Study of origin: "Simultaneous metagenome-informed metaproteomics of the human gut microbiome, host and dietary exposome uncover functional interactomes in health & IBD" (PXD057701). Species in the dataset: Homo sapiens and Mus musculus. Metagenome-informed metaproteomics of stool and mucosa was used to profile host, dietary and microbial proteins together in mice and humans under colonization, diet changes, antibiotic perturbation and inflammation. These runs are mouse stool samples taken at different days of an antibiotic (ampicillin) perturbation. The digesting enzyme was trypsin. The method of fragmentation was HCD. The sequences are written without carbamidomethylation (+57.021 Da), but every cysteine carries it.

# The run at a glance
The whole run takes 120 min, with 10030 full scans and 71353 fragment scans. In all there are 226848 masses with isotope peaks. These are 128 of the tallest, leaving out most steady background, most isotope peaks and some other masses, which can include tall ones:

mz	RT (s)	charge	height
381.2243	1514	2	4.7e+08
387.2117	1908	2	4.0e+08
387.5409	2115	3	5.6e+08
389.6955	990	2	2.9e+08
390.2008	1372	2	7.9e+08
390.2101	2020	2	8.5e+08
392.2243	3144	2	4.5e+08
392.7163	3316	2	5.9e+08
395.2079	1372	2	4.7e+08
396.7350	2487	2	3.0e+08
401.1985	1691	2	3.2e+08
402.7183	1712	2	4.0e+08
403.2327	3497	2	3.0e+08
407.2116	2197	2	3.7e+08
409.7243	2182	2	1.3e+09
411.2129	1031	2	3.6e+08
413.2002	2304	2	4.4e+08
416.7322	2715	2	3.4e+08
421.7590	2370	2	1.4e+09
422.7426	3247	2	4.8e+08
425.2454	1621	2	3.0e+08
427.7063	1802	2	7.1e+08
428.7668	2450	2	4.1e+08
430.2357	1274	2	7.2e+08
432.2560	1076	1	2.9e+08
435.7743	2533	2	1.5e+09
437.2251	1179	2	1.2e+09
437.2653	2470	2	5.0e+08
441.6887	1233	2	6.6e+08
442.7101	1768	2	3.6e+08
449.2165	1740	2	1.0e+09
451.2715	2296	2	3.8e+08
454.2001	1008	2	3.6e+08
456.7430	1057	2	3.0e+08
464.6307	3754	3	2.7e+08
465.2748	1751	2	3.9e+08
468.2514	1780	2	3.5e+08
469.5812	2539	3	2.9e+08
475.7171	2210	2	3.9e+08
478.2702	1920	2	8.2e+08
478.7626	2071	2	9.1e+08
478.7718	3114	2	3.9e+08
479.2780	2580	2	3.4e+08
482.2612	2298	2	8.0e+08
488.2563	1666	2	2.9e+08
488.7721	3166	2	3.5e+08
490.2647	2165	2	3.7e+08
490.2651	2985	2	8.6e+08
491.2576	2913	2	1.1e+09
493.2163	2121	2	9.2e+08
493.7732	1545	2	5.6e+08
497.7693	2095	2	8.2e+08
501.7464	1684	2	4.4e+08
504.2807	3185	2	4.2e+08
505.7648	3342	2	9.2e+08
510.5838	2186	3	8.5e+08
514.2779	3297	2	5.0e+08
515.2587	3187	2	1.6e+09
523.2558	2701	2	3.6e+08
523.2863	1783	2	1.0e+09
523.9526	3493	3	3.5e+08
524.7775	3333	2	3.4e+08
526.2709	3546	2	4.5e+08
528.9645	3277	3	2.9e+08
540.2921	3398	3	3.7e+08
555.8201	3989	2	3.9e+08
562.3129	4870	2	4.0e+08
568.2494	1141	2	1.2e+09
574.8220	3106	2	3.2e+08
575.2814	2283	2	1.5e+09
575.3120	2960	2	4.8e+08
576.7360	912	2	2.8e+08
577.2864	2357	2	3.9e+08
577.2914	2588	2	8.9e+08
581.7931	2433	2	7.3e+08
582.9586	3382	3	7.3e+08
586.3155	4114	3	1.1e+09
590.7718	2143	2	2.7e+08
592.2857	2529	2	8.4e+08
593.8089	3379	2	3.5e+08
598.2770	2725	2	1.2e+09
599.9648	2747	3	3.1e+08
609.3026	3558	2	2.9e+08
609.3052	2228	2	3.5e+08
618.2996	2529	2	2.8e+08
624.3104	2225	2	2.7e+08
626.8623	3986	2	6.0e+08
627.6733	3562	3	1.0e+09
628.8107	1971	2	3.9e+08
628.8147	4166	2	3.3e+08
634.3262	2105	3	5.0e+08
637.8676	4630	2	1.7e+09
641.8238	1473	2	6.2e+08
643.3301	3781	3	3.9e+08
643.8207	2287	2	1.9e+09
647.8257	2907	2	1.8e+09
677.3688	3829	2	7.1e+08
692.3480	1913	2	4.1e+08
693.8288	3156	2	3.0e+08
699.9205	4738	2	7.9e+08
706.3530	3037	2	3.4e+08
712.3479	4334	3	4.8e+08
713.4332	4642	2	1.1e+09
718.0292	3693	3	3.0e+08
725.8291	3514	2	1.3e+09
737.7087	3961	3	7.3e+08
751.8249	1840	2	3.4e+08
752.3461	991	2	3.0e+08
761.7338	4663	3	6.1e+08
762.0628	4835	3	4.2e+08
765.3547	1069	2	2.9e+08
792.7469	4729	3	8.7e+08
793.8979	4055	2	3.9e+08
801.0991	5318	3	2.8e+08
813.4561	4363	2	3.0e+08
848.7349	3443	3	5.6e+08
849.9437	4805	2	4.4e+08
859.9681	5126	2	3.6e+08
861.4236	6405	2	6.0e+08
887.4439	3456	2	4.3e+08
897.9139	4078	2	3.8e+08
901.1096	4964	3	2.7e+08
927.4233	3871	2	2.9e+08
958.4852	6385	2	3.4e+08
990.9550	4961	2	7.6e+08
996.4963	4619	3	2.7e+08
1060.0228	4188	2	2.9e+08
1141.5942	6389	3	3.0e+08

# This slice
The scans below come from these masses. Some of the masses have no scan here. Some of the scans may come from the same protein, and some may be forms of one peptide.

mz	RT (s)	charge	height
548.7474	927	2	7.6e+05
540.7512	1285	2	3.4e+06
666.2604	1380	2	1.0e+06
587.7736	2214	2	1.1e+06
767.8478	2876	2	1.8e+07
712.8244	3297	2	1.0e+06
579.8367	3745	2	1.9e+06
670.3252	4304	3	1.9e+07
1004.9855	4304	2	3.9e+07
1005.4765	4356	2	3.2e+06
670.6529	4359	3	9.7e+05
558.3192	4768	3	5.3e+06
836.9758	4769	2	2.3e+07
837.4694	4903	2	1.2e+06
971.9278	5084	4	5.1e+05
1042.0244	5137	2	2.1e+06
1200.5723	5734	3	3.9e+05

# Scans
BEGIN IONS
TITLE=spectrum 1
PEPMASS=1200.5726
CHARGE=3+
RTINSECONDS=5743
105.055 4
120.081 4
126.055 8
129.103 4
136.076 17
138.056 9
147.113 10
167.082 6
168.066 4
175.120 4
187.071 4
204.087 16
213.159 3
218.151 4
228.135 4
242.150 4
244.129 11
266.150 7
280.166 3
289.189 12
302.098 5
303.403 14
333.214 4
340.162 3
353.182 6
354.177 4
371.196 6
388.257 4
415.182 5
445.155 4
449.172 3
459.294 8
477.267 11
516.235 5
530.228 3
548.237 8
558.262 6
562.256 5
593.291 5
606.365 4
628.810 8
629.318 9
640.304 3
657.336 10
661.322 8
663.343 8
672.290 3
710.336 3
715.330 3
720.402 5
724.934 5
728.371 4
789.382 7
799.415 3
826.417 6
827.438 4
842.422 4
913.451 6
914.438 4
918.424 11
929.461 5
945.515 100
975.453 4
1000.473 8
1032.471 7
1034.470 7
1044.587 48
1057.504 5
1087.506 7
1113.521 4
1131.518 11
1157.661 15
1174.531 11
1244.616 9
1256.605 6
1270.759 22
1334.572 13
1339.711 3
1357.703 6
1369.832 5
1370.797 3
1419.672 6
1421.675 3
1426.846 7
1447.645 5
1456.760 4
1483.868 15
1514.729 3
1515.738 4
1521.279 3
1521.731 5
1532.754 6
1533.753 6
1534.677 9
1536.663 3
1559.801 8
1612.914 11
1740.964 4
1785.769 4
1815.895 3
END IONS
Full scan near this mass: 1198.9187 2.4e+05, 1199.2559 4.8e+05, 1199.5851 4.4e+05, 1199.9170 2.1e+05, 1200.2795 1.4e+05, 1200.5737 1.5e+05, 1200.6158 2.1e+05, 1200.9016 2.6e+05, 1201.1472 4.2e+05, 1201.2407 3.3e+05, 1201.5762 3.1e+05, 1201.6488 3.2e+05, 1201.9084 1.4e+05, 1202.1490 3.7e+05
Top candidate: TN[+0.9840]GELAQTLQQAYLPSVSYSICSSSSYWGSSVK
Match confidence: 0.95
Also possible: none in contention
Interpreted peaks: 129.103 = y1-H2O; 136.076 = immonium Y; 147.113 = y1; 302.098 = int(N[+0.9840]GE); 333.214 = y3; 371.196 = int(GELA); 415.182 = int(N[+0.9840]GEL); 477.267 = y5; 516.235 = b5; 663.343 = y6; 715.330 = b7; 826.417 = y7; 913.451 = y8; 929.461 = b9; 1000.473 = y9; 1034.470 = y19^2; 1057.504 = b10; 1087.506 = y10; 1174.531 = y11; 1256.605 = b12; 1334.572 = y12; 1419.672 = b13; 1447.645 = y13; 1514.729 = b14-H2O; 1515.738 = b14-NH3; 1532.754 = b14; 1533.753 = y28-H2O^2; 1534.677 = y14; 1815.895 = b17

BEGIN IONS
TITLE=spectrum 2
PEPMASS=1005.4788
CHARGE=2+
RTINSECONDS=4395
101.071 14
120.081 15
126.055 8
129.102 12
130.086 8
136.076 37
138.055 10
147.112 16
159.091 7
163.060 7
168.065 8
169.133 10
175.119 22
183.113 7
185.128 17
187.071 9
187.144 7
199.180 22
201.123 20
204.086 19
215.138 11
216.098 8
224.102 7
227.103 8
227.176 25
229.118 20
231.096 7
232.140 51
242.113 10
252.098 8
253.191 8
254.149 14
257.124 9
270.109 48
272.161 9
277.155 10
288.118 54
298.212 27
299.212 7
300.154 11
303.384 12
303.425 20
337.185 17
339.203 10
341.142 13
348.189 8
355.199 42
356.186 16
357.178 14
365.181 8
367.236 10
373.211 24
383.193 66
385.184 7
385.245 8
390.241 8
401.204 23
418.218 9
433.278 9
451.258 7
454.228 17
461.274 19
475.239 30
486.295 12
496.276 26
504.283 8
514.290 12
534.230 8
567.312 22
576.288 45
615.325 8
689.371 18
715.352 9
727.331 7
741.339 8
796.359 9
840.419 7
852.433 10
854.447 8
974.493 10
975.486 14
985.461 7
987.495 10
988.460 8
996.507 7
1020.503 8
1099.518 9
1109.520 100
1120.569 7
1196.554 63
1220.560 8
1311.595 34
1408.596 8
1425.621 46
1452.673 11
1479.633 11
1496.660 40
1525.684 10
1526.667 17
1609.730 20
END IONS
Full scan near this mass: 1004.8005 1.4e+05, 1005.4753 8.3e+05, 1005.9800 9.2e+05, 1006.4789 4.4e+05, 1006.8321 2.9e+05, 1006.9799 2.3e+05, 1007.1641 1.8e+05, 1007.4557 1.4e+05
Top candidate: EGTILANN[+0.9840]SPCYITGWGR
Match confidence: 0.98
Also possible: none in contention
Interpreted peaks: 136.076 = immonium Y; 159.091 = immonium W; 175.119 = y1; 185.128 = int(LA); 187.071 = b2; 187.144 = int(TI-CO); 199.180 = int(IL-CO); 215.138 = int(TI); 227.176 = int(IL); 232.140 = y2; 254.149 = int(GTI-H2O); 270.109 = b3-H2O; 272.161 = int(GTI); 277.155 = int(YI); 288.118 = b3; 298.212 = int(ILA); 373.211 = a4; 383.193 = b4-H2O; 385.245 = int(GTIL); 401.204 = b4; 418.218 = y3; 475.239 = y4; 486.295 = a5; 496.276 = b5-H2O; 514.290 = b5; 567.312 = b6-H2O; 576.288 = y5; 689.371 = y6; 796.359 = y14-H2O^2; 852.433 = y7; 1109.520 = y9; 1196.554 = y10; 1311.595 = y11; 1408.596 = y12-NH3; 1425.621 = y12; 1479.633 = y13-NH3; 1496.660 = y13; 1609.730 = y14

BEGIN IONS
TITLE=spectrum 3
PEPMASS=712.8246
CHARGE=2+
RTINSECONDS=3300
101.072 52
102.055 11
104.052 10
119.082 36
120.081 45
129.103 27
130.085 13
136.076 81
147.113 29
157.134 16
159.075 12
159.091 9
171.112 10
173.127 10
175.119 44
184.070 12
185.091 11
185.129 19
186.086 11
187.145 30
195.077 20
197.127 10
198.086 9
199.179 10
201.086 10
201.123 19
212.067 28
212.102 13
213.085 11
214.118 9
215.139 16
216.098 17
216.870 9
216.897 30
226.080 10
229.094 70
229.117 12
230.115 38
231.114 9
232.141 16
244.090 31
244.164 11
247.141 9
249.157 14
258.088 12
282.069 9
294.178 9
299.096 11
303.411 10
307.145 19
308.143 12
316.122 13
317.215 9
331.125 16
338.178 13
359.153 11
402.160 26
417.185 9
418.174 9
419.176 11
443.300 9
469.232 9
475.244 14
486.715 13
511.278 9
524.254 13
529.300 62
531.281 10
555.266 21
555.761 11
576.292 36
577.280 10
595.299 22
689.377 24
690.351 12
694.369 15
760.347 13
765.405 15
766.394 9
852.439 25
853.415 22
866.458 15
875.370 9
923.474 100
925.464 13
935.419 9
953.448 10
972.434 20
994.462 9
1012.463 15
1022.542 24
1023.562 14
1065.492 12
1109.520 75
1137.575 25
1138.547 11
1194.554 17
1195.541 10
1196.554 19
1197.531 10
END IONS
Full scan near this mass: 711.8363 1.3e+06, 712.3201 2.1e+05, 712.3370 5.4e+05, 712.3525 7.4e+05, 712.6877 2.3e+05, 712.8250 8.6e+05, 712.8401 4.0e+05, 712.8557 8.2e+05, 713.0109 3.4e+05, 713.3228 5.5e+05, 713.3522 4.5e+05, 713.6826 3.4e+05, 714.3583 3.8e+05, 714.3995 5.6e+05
Compared with scan 2, the neutral mass is about 585.31 Da lighter. The peaks in common include that scan's y1, y2, y4, y5, y6, y7, y9 and y10.
Top candidate: NNSPCYITGWGR
Match confidence: 0.99
Also possible: none in contention
Interpreted peaks: 136.076 = immonium Y; 159.091 = immonium W; 175.119 = y1; 212.067 = b2-NH3; 229.094 = b2; 232.141 = y2; 299.096 = b3-NH3; 316.122 = b3; 475.244 = y4; 555.266 = y9^2; 576.292 = y5; 689.377 = y6; 852.439 = y7; 994.462 = y8-H2O; 1012.463 = y8; 1109.520 = y9; 1196.554 = y10

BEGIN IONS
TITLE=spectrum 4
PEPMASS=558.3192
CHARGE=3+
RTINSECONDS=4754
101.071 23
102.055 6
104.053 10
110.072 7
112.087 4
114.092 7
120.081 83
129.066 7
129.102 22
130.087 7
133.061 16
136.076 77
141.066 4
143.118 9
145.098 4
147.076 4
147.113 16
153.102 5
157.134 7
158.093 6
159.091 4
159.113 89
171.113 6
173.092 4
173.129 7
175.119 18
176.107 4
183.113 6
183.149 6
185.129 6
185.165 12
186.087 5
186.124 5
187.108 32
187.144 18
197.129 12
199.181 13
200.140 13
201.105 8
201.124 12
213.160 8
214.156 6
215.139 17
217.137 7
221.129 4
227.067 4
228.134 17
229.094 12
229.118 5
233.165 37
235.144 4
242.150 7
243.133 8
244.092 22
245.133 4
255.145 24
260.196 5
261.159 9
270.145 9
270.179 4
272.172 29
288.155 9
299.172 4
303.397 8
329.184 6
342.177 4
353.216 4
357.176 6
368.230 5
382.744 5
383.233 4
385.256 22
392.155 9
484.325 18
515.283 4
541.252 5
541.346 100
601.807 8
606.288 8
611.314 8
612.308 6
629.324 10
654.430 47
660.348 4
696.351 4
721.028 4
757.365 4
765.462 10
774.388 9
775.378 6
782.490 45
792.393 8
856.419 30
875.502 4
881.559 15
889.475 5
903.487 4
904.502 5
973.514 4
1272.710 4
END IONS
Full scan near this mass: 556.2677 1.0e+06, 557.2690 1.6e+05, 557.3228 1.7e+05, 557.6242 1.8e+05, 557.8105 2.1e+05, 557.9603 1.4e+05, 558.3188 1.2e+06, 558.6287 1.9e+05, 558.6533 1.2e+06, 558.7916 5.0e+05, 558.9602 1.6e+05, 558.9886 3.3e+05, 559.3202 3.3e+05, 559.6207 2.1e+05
Top candidate: SVTLNNYVQLGVLPR
Match confidence: 0.99
Also possible: none in contention
Interpreted peaks: 101.071 = immonium Q; 112.087 = immonium R-NH3; 136.076 = immonium Y; 143.118 = int(LG-CO); 158.093 = y1-NH3; 159.113 = a2; 171.113 = int(LG); 173.129 = int(VT-CO); 175.119 = y1; 183.113 = int(VT-H2O); 185.165 = int(VL-CO); 187.108 = b2; 187.144 = int(TL-CO); 197.129 = int(TL-H2O); 200.140 = int(LN-CO); 201.124 = int(VT); 213.160 = int(VL); 214.156 = int(QL-CO); 215.139 = int(TL); 228.134 = int(LN); 229.094 = int(NN); 242.150 = int(QL); 255.145 = y2-NH3; 270.145 = b3-H2O; 270.179 = int(LGV); 272.172 = y2; 288.155 = b3; 299.172 = int(QLG); 329.184 = int(TLN); 342.177 = int(LNN); 368.230 = y3-NH3; 383.233 = b4-H2O; 385.256 = y3; 392.155 = int(NNY); 484.325 = y4; 515.283 = b5; 541.346 = y5; 611.314 = b6-H2O; 629.324 = b6; 654.430 = y6; 765.462 = y7-NH3; 782.490 = y7; 792.393 = b7; 881.559 = y8; 1272.710 = y11

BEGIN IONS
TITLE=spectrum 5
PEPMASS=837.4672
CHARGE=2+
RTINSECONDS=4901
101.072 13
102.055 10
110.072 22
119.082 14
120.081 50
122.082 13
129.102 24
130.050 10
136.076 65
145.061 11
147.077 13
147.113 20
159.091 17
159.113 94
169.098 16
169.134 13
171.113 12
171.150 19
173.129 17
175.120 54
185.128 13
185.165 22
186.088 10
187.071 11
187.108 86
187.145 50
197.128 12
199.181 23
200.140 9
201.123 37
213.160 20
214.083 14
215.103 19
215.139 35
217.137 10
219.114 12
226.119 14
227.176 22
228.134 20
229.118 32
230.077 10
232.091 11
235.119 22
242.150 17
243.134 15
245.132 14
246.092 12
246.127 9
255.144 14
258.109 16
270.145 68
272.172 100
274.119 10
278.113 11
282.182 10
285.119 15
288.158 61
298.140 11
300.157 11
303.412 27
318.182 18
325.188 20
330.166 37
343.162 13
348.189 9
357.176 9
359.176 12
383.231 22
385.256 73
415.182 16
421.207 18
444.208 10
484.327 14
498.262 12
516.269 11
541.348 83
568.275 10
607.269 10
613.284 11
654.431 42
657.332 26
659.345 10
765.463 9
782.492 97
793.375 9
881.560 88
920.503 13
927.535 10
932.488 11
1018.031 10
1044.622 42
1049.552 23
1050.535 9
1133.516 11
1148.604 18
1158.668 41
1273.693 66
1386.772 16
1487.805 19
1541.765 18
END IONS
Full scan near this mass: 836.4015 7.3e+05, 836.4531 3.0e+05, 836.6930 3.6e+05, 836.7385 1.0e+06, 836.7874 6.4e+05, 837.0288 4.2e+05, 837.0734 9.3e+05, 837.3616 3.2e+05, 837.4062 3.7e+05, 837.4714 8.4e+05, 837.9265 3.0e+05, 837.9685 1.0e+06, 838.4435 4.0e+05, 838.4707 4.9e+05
Relative to scan 4, this peptide measures about 0.98 Da heavier. Shared peaks include scan 4's y1, y2, y3, y4, y5, y6, y7 and y8. Moved by the same mass: that scan's b5 to 516.269, b7 to 793.375, y11 to 1273.693.
Top candidate: SVTLN[+0.9840]NYVQLGVLPR
Match confidence: 0.99
Also possible: none in contention
Interpreted peaks: 101.072 = immonium Q; 136.076 = immonium Y; 159.113 = a2; 169.098 = b2-H2O; 171.113 = int(LG); 173.129 = int(VT-CO); 175.120 = y1; 185.165 = int(VL-CO); 187.108 = b2; 187.145 = int(TL-CO); 197.128 = int(TL-H2O); 200.140 = int(VQ-CO); 201.123 = int(VT); 213.160 = int(VL); 215.139 = int(TL); 228.134 = int(VQ); 229.118 = int(LN[+0.9840]); 230.077 = int(N[+0.9840]N); 242.150 = int(QL); 255.144 = y2-NH3; 270.145 = b3-H2O; 272.172 = y2; 278.113 = int(NY); 288.158 = b3; 330.166 = int(TLN[+0.9840]); 343.162 = int(LN[+0.9840]N); 383.231 = b4-H2O; 385.256 = y3; 444.208 = int(TLN[+0.9840]N); 484.327 = y4; 498.262 = b5-H2O; 516.269 = b5; 541.348 = y5; 613.284 = b6-NH3; 654.431 = y6; 765.463 = y7-NH3; 782.492 = y7; 793.375 = b7; 881.560 = y8; 1044.622 = y9; 1158.668 = y10; 1273.693 = y11; 1386.772 = y12

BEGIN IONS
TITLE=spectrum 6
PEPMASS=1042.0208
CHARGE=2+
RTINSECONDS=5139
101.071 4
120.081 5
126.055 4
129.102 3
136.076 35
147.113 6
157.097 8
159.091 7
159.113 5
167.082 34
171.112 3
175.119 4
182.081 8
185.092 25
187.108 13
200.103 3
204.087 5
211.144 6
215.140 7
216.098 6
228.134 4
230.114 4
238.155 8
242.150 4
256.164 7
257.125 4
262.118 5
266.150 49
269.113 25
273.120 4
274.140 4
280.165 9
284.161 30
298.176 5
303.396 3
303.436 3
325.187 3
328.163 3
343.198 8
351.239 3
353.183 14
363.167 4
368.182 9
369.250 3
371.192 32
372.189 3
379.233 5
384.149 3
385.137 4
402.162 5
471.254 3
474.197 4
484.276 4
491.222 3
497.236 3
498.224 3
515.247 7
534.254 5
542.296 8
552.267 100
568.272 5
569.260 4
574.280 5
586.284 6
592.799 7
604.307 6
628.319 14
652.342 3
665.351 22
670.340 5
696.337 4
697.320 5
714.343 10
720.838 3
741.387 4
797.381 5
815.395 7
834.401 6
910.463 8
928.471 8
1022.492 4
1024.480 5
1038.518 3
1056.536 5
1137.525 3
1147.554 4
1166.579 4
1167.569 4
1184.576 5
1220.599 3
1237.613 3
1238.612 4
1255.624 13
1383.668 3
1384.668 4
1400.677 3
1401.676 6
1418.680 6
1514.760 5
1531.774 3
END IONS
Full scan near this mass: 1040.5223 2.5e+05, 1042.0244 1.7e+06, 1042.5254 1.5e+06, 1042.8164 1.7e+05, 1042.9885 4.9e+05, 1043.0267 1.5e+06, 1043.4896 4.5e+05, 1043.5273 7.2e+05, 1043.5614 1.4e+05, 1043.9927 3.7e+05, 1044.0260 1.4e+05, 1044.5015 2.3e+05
Top candidate: TNGELAQTLQQAYLPSVSY
Match confidence: 0.99
Also possible: none in contention
Interpreted peaks: 101.071 = immonium Q; 136.076 = immonium Y; 157.097 = int(PS-CO); 159.113 = int(SV-CO); 167.082 = int(PS-H2O); 182.081 = y1; 185.092 = int(PS); 187.108 = int(SV); 200.103 = int(AQ); 211.144 = int(LP); 215.140 = int(TL); 216.098 = b2; 230.114 = int(QT); 242.150 = int(LQ); 257.125 = int(QQ); 266.150 = int(PSV-H2O); 269.113 = y2; 273.120 = b3; 274.140 = int(SVS); 280.165 = int(LPS-H2O); 284.161 = int(PSV); 298.176 = int(LPS); 325.187 = int(QTL-H2O); 328.163 = int(QQA); 343.198 = int(QTL); 363.167 = int(QAY); 368.182 = y3; 371.192 = int(GELA); 384.149 = b4-H2O; 385.137 = b4-NH3; 402.162 = b4; 471.254 = int(QTLQ); 491.222 = int(QQAY); 497.236 = b5-H2O; 498.224 = b5-NH3; 515.247 = b5; 534.254 = y5-H2O; 552.267 = y5; 568.272 = b6-H2O; 569.260 = b6-NH3; 586.284 = b6; 665.351 = y6; 696.337 = b7-H2O; 697.320 = b7-NH3; 714.343 = b7; 797.381 = b8-H2O; 815.395 = b8; 910.463 = b9-H2O; 928.471 = b9; 1038.518 = b10-H2O; 1056.536 = b10; 1166.579 = b11-H2O; 1167.569 = b11-NH3; 1237.613 = b12-H2O; 1238.612 = b12-NH3; 1255.624 = b12; 1400.677 = b13-H2O; 1401.676 = b13-NH3; 1418.680 = b13; 1514.760 = b14-NH3; 1531.774 = b14

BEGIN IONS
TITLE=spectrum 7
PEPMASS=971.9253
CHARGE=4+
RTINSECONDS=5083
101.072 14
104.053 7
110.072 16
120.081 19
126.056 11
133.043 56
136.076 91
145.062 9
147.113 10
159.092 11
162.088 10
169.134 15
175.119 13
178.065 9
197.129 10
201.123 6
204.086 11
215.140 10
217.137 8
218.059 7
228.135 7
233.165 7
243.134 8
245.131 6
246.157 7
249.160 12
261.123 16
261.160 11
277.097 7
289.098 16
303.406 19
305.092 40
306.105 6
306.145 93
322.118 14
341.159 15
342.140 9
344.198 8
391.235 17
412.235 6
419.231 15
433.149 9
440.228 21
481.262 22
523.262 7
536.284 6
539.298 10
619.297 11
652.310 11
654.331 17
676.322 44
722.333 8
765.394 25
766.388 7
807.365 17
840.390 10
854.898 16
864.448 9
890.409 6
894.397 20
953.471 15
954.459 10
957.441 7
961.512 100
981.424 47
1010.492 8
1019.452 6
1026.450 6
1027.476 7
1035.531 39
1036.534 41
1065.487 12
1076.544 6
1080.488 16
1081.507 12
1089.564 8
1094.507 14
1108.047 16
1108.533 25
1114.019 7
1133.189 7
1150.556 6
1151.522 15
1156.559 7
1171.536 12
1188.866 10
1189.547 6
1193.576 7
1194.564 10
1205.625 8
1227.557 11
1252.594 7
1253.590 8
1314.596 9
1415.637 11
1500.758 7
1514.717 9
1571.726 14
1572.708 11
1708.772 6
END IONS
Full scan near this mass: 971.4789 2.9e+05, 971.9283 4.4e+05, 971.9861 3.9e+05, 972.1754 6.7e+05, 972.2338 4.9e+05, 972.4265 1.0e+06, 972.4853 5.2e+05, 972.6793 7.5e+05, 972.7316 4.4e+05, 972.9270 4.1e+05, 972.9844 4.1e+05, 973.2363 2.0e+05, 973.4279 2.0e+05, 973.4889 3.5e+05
Top candidate: SGCQGDSGGPLHCMVN[+0.9840]GQYAVHGVTSFVSSMGCNVAR
Match confidence: 0.90
Also possible: none in contention
Interpreted peaks: 101.072 = immonium Q; 104.053 = immonium M; 110.072 = immonium H; 120.081 = immonium F; 133.043 = immonium C(cam); 136.076 = immonium Y; 145.062 = b2; 175.119 = y1; 246.157 = y2; 277.097 = a3; 305.092 = b3; 433.149 = b4; 619.297 = y5; 676.322 = y6; 807.365 = y7; 854.898 = y16^2; 894.397 = y8; 981.424 = y9; 1080.488 = y10; 1114.019 = y21^2; 1151.522 = y33^3; 1171.536 = y22^2; 1227.557 = y11; 1314.596 = y12; 1415.637 = y13; 1514.717 = y14; 1571.726 = y15; 1708.772 = y16

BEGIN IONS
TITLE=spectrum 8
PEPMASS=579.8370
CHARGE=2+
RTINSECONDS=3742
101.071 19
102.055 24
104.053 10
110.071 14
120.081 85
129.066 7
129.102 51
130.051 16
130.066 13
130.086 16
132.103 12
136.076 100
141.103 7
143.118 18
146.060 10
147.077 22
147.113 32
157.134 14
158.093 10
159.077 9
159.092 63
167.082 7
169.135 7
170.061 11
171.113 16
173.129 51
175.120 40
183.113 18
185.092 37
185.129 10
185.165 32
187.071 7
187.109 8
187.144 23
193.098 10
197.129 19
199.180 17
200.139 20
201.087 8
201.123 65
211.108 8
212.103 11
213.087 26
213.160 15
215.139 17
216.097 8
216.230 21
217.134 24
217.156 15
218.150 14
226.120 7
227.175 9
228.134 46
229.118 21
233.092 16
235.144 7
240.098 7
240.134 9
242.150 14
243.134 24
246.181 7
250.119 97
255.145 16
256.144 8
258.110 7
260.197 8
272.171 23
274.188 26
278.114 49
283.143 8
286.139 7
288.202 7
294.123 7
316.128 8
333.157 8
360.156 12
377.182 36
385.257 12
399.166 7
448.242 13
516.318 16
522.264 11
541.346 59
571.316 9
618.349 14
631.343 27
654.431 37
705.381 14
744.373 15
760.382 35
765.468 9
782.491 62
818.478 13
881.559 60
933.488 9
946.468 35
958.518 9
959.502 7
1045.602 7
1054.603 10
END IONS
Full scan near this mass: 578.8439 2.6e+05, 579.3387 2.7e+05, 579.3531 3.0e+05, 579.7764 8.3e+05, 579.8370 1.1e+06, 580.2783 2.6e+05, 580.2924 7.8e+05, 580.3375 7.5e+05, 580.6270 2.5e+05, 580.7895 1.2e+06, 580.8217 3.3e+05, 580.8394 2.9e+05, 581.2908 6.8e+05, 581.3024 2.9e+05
Compared with scan 4, this peptide measures about 514.28 Da lighter. Recurring here: that scan's y1, y2, y3, y5, y6, y7 and y8. Shifted by that mass: that scan's b7 to 278.114 (b2 here).
Top candidate: NYVQLGVLPR
Match confidence: 0.99
Also possible: none in contention
Interpreted peaks: 101.071 = immonium Q; 136.076 = immonium Y; 158.093 = y1-NH3; 175.120 = y1; 250.119 = a2; 255.145 = y2-NH3; 272.171 = y2; 278.114 = b2; 360.156 = b3-NH3; 377.182 = b3; 385.257 = y3; 541.346 = y5; 654.431 = y6; 765.468 = y7-NH3; 782.491 = y7; 881.559 = y8

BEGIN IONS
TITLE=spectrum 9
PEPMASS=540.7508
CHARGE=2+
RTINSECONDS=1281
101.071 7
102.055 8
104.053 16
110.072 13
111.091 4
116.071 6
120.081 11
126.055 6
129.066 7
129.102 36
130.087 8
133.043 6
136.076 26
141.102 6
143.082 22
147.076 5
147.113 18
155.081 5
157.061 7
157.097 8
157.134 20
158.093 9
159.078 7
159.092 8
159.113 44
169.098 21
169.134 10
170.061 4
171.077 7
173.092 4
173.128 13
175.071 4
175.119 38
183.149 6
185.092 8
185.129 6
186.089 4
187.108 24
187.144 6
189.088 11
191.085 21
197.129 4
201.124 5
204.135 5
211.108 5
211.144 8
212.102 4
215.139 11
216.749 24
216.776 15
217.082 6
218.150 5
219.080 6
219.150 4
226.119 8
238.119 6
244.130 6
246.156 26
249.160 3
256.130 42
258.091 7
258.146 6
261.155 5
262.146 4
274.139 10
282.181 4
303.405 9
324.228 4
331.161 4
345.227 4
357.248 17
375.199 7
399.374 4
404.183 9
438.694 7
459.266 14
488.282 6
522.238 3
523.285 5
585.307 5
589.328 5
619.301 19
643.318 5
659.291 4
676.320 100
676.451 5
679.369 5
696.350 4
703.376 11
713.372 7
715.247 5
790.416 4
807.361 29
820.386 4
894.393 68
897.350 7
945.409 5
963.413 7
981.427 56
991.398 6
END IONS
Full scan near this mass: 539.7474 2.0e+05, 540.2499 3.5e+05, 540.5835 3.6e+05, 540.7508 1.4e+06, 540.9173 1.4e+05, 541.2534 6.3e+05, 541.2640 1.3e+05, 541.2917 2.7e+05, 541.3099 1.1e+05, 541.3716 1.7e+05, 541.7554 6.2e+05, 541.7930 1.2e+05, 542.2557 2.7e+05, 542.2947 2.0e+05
Against scan 7, the neutral mass is about 2804.19 Da lighter. Shared peaks include that scan's y1, y2, y5, y6, y7, y8 and y9.
Top candidate: VSSMGCNVAR
Match confidence: 0.99
Also possible: none in contention
Interpreted peaks: 104.053 = immonium M; 133.043 = immonium C(cam); 147.076 = int(SS-CO); 157.061 = int(SS-H2O); 158.093 = y1-NH3; 159.113 = a2; 169.098 = b2-H2O; 175.071 = int(SS); 175.119 = y1; 187.108 = b2; 191.085 = int(SM-CO); 219.080 = int(SM); 246.156 = y2; 256.130 = b3-H2O; 274.139 = b3; 345.227 = y3; 404.183 = y7^2; 438.694 = y8-H2O^2; 459.266 = y4; 619.301 = y5; 659.291 = y6-NH3; 676.320 = y6; 807.361 = y7; 894.393 = y8; 963.413 = y9-H2O; 981.427 = y9

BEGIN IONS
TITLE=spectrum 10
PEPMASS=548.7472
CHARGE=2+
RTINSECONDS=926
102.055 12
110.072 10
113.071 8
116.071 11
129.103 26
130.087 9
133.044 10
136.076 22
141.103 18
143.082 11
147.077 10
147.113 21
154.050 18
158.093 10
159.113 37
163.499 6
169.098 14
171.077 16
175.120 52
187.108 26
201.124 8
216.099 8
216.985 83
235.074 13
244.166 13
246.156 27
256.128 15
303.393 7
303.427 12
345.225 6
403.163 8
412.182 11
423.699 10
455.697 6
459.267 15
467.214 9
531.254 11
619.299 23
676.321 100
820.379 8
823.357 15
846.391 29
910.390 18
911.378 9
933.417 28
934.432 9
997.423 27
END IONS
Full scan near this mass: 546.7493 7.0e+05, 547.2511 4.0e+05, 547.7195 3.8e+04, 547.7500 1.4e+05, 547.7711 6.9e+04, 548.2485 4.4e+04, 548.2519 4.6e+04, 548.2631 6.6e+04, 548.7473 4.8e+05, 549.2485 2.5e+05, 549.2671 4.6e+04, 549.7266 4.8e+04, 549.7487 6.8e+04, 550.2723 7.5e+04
Relative to scan 9, this peptide measures about 15.99 Da heavier. Recurring here: that scan's b2, y1, y2, y3, y4, y5 and y6. Shifted by that mass, divided by the ion's charge: scan 9's y7 to 823.357, y7^2 to 412.182, y8 to 910.390, y9 to 997.423.
Top candidate: VSSM[+15.9949]GCNVAR
Match confidence: 0.99
Also possible: none in contention
Interpreted peaks: 133.044 = immonium C(cam); 158.093 = y1-NH3; 159.113 = a2; 169.098 = b2-H2O; 175.120 = y1; 187.108 = b2; 235.074 = int(SM[+15.9949]); 246.156 = y2; 256.128 = b3-H2O; 345.225 = y3; 403.163 = b4-H2O; 412.182 = y7^2; 423.699 = y8-CH4SO^2; 455.697 = y8^2; 459.267 = y4; 619.299 = y5; 676.321 = y6; 823.357 = y7; 846.391 = y8-CH4SO; 910.390 = y8; 933.417 = y9-CH4SO; 997.423 = y9

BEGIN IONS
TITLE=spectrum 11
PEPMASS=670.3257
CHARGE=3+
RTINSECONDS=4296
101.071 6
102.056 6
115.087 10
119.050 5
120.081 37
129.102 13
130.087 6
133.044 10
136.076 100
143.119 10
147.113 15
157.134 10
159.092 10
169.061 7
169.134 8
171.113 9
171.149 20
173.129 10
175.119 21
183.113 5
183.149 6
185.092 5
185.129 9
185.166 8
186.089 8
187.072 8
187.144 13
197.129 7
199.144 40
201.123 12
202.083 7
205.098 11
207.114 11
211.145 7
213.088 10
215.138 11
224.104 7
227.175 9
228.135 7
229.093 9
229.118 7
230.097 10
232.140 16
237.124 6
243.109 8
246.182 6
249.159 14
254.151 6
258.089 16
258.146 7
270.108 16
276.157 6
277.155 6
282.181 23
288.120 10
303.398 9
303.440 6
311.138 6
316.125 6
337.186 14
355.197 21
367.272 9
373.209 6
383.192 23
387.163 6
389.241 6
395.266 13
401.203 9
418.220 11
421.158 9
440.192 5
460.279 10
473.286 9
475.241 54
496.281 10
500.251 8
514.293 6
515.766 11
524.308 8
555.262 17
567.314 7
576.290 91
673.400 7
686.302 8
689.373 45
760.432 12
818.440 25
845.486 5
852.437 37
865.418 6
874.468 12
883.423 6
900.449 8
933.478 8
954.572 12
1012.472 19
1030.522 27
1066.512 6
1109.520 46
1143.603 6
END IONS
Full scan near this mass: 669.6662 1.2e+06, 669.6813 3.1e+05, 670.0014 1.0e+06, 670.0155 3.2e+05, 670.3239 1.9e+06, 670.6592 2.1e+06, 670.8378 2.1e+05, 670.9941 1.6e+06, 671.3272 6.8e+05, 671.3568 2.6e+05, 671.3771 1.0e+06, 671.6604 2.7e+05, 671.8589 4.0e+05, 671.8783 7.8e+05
Against scan 2, this peptide measures about 0.99 Da lighter. Recurring here: scan 2's y1, y2, y3, y4, y5, y6, y7 and y9.
Top candidate: EGTILANNSPCYITGWGR
Match confidence: 0.99
Also possible: none in contention
Interpreted peaks: 102.056 = a1; 133.044 = immonium C(cam); 136.076 = immonium Y; 157.134 = int(LA-CO); 159.092 = immonium W; 169.061 = b2-H2O; 175.119 = y1; 185.092 = int(SP); 185.129 = int(LA); 186.089 = int(AN); 187.072 = b2; 187.144 = int(TI-CO); 197.129 = int(TI-H2O); 202.083 = int(NS); 215.138 = int(TI); 227.175 = int(IL); 229.093 = int(NN); 230.097 = int(PC-CO); 232.140 = y2; 249.159 = int(YI-CO); 258.089 = int(PC); 270.108 = b3-H2O; 277.155 = int(YI); 288.120 = b3; 316.125 = int(NNS); 373.209 = a4; 383.192 = b4-H2O; 387.163 = int(ANNS); 401.203 = b4; 418.220 = y3; 421.158 = int(PCY); 475.241 = y4; 496.281 = b5-H2O; 514.293 = b5; 555.262 = y9^2; 567.314 = b6-H2O; 576.290 = y5; 689.373 = y6; 852.437 = y7; 883.423 = b9-NH3; 900.449 = b9; 1012.472 = y8; 1109.520 = y9

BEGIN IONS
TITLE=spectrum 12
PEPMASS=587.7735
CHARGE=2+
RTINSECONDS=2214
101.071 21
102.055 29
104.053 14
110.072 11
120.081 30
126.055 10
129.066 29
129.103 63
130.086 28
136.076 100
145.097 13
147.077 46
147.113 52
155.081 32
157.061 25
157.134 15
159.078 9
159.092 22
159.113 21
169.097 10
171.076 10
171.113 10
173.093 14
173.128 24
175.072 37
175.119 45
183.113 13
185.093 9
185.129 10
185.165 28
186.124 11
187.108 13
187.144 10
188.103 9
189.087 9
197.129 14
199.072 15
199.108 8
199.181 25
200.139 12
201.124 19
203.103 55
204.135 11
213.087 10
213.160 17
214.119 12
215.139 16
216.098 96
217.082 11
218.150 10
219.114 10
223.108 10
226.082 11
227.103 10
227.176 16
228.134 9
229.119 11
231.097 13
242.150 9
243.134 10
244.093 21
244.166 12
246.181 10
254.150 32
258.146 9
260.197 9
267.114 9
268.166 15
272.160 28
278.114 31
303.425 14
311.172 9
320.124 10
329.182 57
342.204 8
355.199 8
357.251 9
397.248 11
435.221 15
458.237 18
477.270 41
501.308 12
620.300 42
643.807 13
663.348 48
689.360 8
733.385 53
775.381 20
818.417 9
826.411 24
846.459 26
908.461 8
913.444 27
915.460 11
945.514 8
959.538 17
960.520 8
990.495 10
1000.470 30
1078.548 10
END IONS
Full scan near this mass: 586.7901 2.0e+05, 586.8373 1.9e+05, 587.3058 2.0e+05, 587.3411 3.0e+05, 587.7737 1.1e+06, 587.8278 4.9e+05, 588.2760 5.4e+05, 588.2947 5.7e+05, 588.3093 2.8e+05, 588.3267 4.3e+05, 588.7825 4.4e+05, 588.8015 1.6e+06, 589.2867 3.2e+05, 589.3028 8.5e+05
Against scan 1, this peptide measures about 2425.16 Da lighter. The peaks in common include scan 1's y1, y5, y6, y7, y8 and y9.
Top candidate: SSSSYWGSSVK
Match confidence: 0.99
Also possible: none in contention
Interpreted peaks: 129.103 = y1-H2O; 130.086 = y1-NH3; 136.076 = immonium Y; 147.077 = a2; 147.113 = y1; 157.061 = b2-H2O; 159.092 = immonium W; 175.072 = b2; 244.093 = b3-H2O; 246.181 = y2; 477.270 = y5; 663.348 = y6; 826.411 = y7; 913.444 = y8; 1000.470 = y9

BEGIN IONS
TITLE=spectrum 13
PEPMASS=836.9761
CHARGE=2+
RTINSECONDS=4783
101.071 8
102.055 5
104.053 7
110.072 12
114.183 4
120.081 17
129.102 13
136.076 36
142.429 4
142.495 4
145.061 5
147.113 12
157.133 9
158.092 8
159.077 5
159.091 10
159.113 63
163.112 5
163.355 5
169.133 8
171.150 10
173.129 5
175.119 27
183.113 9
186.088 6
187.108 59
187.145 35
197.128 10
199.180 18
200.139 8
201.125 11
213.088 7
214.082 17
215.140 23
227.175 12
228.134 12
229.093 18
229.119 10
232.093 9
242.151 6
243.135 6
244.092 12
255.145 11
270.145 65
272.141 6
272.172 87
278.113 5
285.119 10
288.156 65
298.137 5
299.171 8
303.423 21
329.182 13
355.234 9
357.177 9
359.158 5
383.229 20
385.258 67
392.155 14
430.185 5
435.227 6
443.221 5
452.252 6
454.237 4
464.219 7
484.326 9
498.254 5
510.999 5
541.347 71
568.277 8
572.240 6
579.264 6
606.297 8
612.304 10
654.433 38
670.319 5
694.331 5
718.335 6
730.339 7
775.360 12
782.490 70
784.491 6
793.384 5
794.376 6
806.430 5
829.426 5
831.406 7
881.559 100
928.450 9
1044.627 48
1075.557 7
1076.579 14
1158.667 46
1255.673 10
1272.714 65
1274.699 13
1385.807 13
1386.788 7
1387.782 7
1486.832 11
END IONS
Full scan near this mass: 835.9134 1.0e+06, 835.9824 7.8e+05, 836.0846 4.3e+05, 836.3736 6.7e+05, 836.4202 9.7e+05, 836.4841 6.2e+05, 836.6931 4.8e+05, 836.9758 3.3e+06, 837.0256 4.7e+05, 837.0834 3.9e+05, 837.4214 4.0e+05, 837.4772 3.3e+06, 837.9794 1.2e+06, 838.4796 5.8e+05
The same neutral mass as scan 4, at another charge and at about the same time. Shared peaks include scan 4's y2, y3, y4, y5, y6, y7, y8 and y11.
Top candidate: SVTLNNYVQLGVLPR
Match confidence: 0.99
Also possible: none in contention
Interpreted peaks: 101.071 = immonium Q; 136.076 = immonium Y; 158.092 = y1-NH3; 159.113 = a2; 173.129 = int(VT-CO); 175.119 = y1; 183.113 = int(VT-H2O); 187.108 = b2; 187.145 = int(TL-CO); 197.128 = int(TL-H2O); 200.139 = int(LN-CO); 201.125 = int(VT); 215.140 = int(TL); 228.134 = int(LN); 229.093 = int(NN); 242.151 = int(QL); 255.145 = y2-NH3; 270.145 = b3-H2O; 272.172 = y2; 278.113 = int(NY); 288.156 = b3; 299.171 = int(QLG); 329.182 = int(TLN); 383.229 = b4-H2O; 385.258 = y3; 392.155 = int(NNY); 484.326 = y4; 498.254 = b5-NH3; 541.347 = y5; 612.304 = b6-NH3; 654.433 = y6; 775.360 = b7-NH3; 782.490 = y7; 881.559 = y8; 1044.627 = y9; 1158.667 = y10; 1255.673 = y11-NH3; 1272.714 = y11; 1385.807 = y12; 1486.832 = y13

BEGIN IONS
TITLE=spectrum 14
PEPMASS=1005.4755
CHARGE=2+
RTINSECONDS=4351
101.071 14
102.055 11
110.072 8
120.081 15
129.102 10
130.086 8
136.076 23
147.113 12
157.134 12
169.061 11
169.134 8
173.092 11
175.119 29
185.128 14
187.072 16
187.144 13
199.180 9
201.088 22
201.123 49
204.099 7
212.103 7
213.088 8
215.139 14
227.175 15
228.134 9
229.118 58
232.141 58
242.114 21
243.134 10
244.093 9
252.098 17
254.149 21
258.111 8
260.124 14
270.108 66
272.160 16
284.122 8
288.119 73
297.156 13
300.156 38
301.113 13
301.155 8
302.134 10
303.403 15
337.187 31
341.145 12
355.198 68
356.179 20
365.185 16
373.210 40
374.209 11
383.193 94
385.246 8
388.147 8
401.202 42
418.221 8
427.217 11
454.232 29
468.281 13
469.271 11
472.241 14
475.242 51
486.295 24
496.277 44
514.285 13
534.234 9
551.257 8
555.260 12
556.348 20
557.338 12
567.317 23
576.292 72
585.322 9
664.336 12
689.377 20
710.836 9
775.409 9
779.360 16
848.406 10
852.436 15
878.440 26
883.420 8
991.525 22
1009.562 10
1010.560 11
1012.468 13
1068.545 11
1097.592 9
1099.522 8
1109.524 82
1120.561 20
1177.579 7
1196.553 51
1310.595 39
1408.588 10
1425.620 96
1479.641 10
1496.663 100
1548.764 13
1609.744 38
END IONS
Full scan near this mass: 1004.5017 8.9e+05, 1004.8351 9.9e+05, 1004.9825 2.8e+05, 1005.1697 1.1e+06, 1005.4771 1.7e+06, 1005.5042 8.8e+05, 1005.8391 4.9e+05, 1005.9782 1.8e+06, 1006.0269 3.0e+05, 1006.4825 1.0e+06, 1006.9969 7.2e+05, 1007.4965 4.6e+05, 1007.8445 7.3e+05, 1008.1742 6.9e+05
Same precursor as scan 2. A modification may sit on another residue here, which would move the fragments between the two sites. Recurring here: that scan's y5, y6, y7, y9, y10, y12, y13 and y14.
Top candidate: EGTILAN[+0.9840]NSPCYITGWGR
Match confidence: 0.95
Also possible: none in contention
Interpreted peaks: 102.055 = a1; 136.076 = immonium Y; 157.134 = int(LA-CO); 169.061 = b2-H2O; 175.119 = y1; 185.128 = int(LA); 187.072 = b2; 187.144 = int(TI-CO); 199.180 = int(IL-CO); 215.139 = int(TI); 227.175 = int(IL); 232.141 = y2; 254.149 = int(GTI-H2O); 260.124 = a3; 270.108 = b3-H2O; 272.160 = int(GTI); 288.119 = b3; 300.156 = int(LAN[+0.9840]); 301.113 = int(AN[+0.9840]N); 373.210 = a4; 383.193 = b4-H2O; 385.246 = int(GTIL); 388.147 = int(AN[+0.9840]NS); 401.202 = b4; 418.221 = y3; 475.242 = y4; 486.295 = a5; 496.277 = b5-H2O; 514.285 = b5; 555.260 = y9^2; 567.317 = b6-H2O; 576.292 = y5; 585.322 = b6; 689.377 = y6; 852.436 = y7; 883.420 = b9-H2O; 1012.468 = y8; 1109.524 = y9; 1196.553 = y10; 1310.595 = y11; 1408.588 = y12-NH3; 1425.620 = y12; 1479.641 = y13-NH3; 1496.663 = y13; 1609.744 = y14

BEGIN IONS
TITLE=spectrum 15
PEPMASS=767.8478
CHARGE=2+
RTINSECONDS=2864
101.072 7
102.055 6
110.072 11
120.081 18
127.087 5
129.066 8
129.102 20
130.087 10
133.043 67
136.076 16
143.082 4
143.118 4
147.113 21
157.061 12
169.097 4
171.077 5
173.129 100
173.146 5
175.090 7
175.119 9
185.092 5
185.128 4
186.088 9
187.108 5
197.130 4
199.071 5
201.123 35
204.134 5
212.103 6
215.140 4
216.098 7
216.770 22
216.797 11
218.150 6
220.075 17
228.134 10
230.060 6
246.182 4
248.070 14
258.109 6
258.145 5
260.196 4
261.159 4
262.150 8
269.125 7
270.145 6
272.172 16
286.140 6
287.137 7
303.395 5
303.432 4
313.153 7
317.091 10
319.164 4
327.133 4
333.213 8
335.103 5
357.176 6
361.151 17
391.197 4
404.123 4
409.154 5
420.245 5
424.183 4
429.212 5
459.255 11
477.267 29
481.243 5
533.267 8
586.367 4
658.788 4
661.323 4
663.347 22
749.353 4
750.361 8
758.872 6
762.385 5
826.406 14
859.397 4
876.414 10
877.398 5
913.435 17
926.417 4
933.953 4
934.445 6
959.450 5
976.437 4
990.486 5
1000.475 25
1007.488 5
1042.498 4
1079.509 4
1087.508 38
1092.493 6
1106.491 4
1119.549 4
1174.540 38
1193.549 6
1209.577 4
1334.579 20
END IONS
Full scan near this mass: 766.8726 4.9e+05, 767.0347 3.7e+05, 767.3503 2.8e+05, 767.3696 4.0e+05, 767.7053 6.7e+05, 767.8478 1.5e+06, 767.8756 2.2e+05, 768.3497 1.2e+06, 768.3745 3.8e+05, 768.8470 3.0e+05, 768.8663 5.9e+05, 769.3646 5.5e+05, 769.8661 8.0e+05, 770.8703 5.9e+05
Compared with scan 12, this peptide measures about 360.15 Da heavier. The peaks in common include that scan's y1, y2, y5, y6, y7, y8 and y9.
Top candidate: SICSSSSYWGSSVK
Match confidence: 0.99
Also possible: none in contention
Interpreted peaks: 129.102 = y1-H2O; 130.087 = y1-NH3; 133.043 = immonium C(cam); 136.076 = immonium Y; 147.113 = y1; 169.097 = int(SV-H2O); 173.129 = a2; 187.108 = int(SV); 201.123 = b2; 220.075 = int(CS-CO); 230.060 = int(CS-H2O); 246.182 = y2; 248.070 = int(CS); 317.091 = int(CSS-H2O); 333.213 = y3; 335.103 = int(CSS); 361.151 = b3; 420.245 = y4; 459.255 = y5-H2O; 477.267 = y5; 658.788 = y12-H2O^2; 663.347 = y6; 826.406 = y7; 913.435 = y8; 1000.475 = y9; 1087.508 = y10; 1174.540 = y11; 1334.579 = y12

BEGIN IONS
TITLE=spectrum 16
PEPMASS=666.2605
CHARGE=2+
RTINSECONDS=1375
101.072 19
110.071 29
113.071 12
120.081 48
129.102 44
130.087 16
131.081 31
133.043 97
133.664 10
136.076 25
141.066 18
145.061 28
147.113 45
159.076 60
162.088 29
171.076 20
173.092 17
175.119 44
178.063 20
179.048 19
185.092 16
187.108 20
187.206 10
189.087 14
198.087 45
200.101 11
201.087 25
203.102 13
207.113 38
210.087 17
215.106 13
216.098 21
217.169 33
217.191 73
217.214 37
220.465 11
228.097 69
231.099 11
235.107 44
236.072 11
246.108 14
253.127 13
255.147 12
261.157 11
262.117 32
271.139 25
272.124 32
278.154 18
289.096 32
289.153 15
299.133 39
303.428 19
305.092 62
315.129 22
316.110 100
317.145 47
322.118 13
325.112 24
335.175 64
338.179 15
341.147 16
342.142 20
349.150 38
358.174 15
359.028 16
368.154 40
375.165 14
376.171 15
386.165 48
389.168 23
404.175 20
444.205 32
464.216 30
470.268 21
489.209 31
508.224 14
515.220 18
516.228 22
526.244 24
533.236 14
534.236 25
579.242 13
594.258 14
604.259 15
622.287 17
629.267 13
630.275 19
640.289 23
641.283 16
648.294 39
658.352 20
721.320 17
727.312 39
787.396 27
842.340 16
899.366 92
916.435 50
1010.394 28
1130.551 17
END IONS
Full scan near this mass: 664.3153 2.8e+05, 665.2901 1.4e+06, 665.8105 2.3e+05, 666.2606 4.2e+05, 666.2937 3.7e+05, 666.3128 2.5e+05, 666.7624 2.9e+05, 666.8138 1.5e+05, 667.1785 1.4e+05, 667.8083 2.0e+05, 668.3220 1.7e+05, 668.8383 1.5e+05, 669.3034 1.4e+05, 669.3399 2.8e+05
Top candidate: SGCQGDSGGPLHC
Match confidence: 0.99
Also possible: none in contention
Interpreted peaks: 101.072 = immonium Q; 110.071 = immonium H; 133.043 = immonium C(cam); 145.061 = b2; 179.048 = y1; 305.092 = b3; 316.110 = y2; 526.244 = y4; 640.289 = y6; 727.312 = y7; 842.340 = y8; 899.366 = y9; 1010.394 = y10-NH3

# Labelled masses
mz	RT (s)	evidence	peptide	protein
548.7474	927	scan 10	VSSM[+15.9949]GCNVAR	Cela1
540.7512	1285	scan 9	VSSMGCNVAR	Cela1
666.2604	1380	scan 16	SGCQGDSGGPLHC	Cela1
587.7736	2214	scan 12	SSSSYWGSSVK	Cela1
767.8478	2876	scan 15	SICSSSSYWGSSVK	Cela1
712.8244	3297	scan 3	NNSPCYITGWGR	Cela1
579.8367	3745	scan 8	NYVQLGVLPR	Cela1
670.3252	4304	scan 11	EGTILANNSPCYITGWGR	Cela1
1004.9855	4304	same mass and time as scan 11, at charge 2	EGTILANNSPCYITGWGR	Cela1
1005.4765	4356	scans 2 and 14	EGTILANN[+0.9840]SPCYITGWGR	Cela1
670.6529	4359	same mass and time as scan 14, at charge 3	EGTILAN[+0.9840]NSPCYITGWGR	Cela1
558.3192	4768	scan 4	SVTLNNYVQLGVLPR	Cela1
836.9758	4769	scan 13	SVTLNNYVQLGVLPR	Cela1
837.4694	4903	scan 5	SVTLN[+0.9840]NYVQLGVLPR	Cela1
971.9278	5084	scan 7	SGCQGDSGGPLHCMVN[+0.9840]GQYAVHGVTSFVSSMGCNVAR	Cela1
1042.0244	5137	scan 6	TNGELAQTLQQAYLPSVSY	Cela1
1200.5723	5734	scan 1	TN[+0.9840]GELAQTLQQAYLPSVSYSICSSSSYWGSSVK	Cela1

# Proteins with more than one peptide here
- Scans 1, 2, 3, 4, 5, 6, 7, 8, 9, 10, 11, 12, 13, 14, 15 and 16: 11 peptides of Chymotrypsin-like elastase family member 1 (Cela1, Q91X79, Mus musculus). These scans cover residues 128-160, 163-195 and 208-244 of its 266 residues.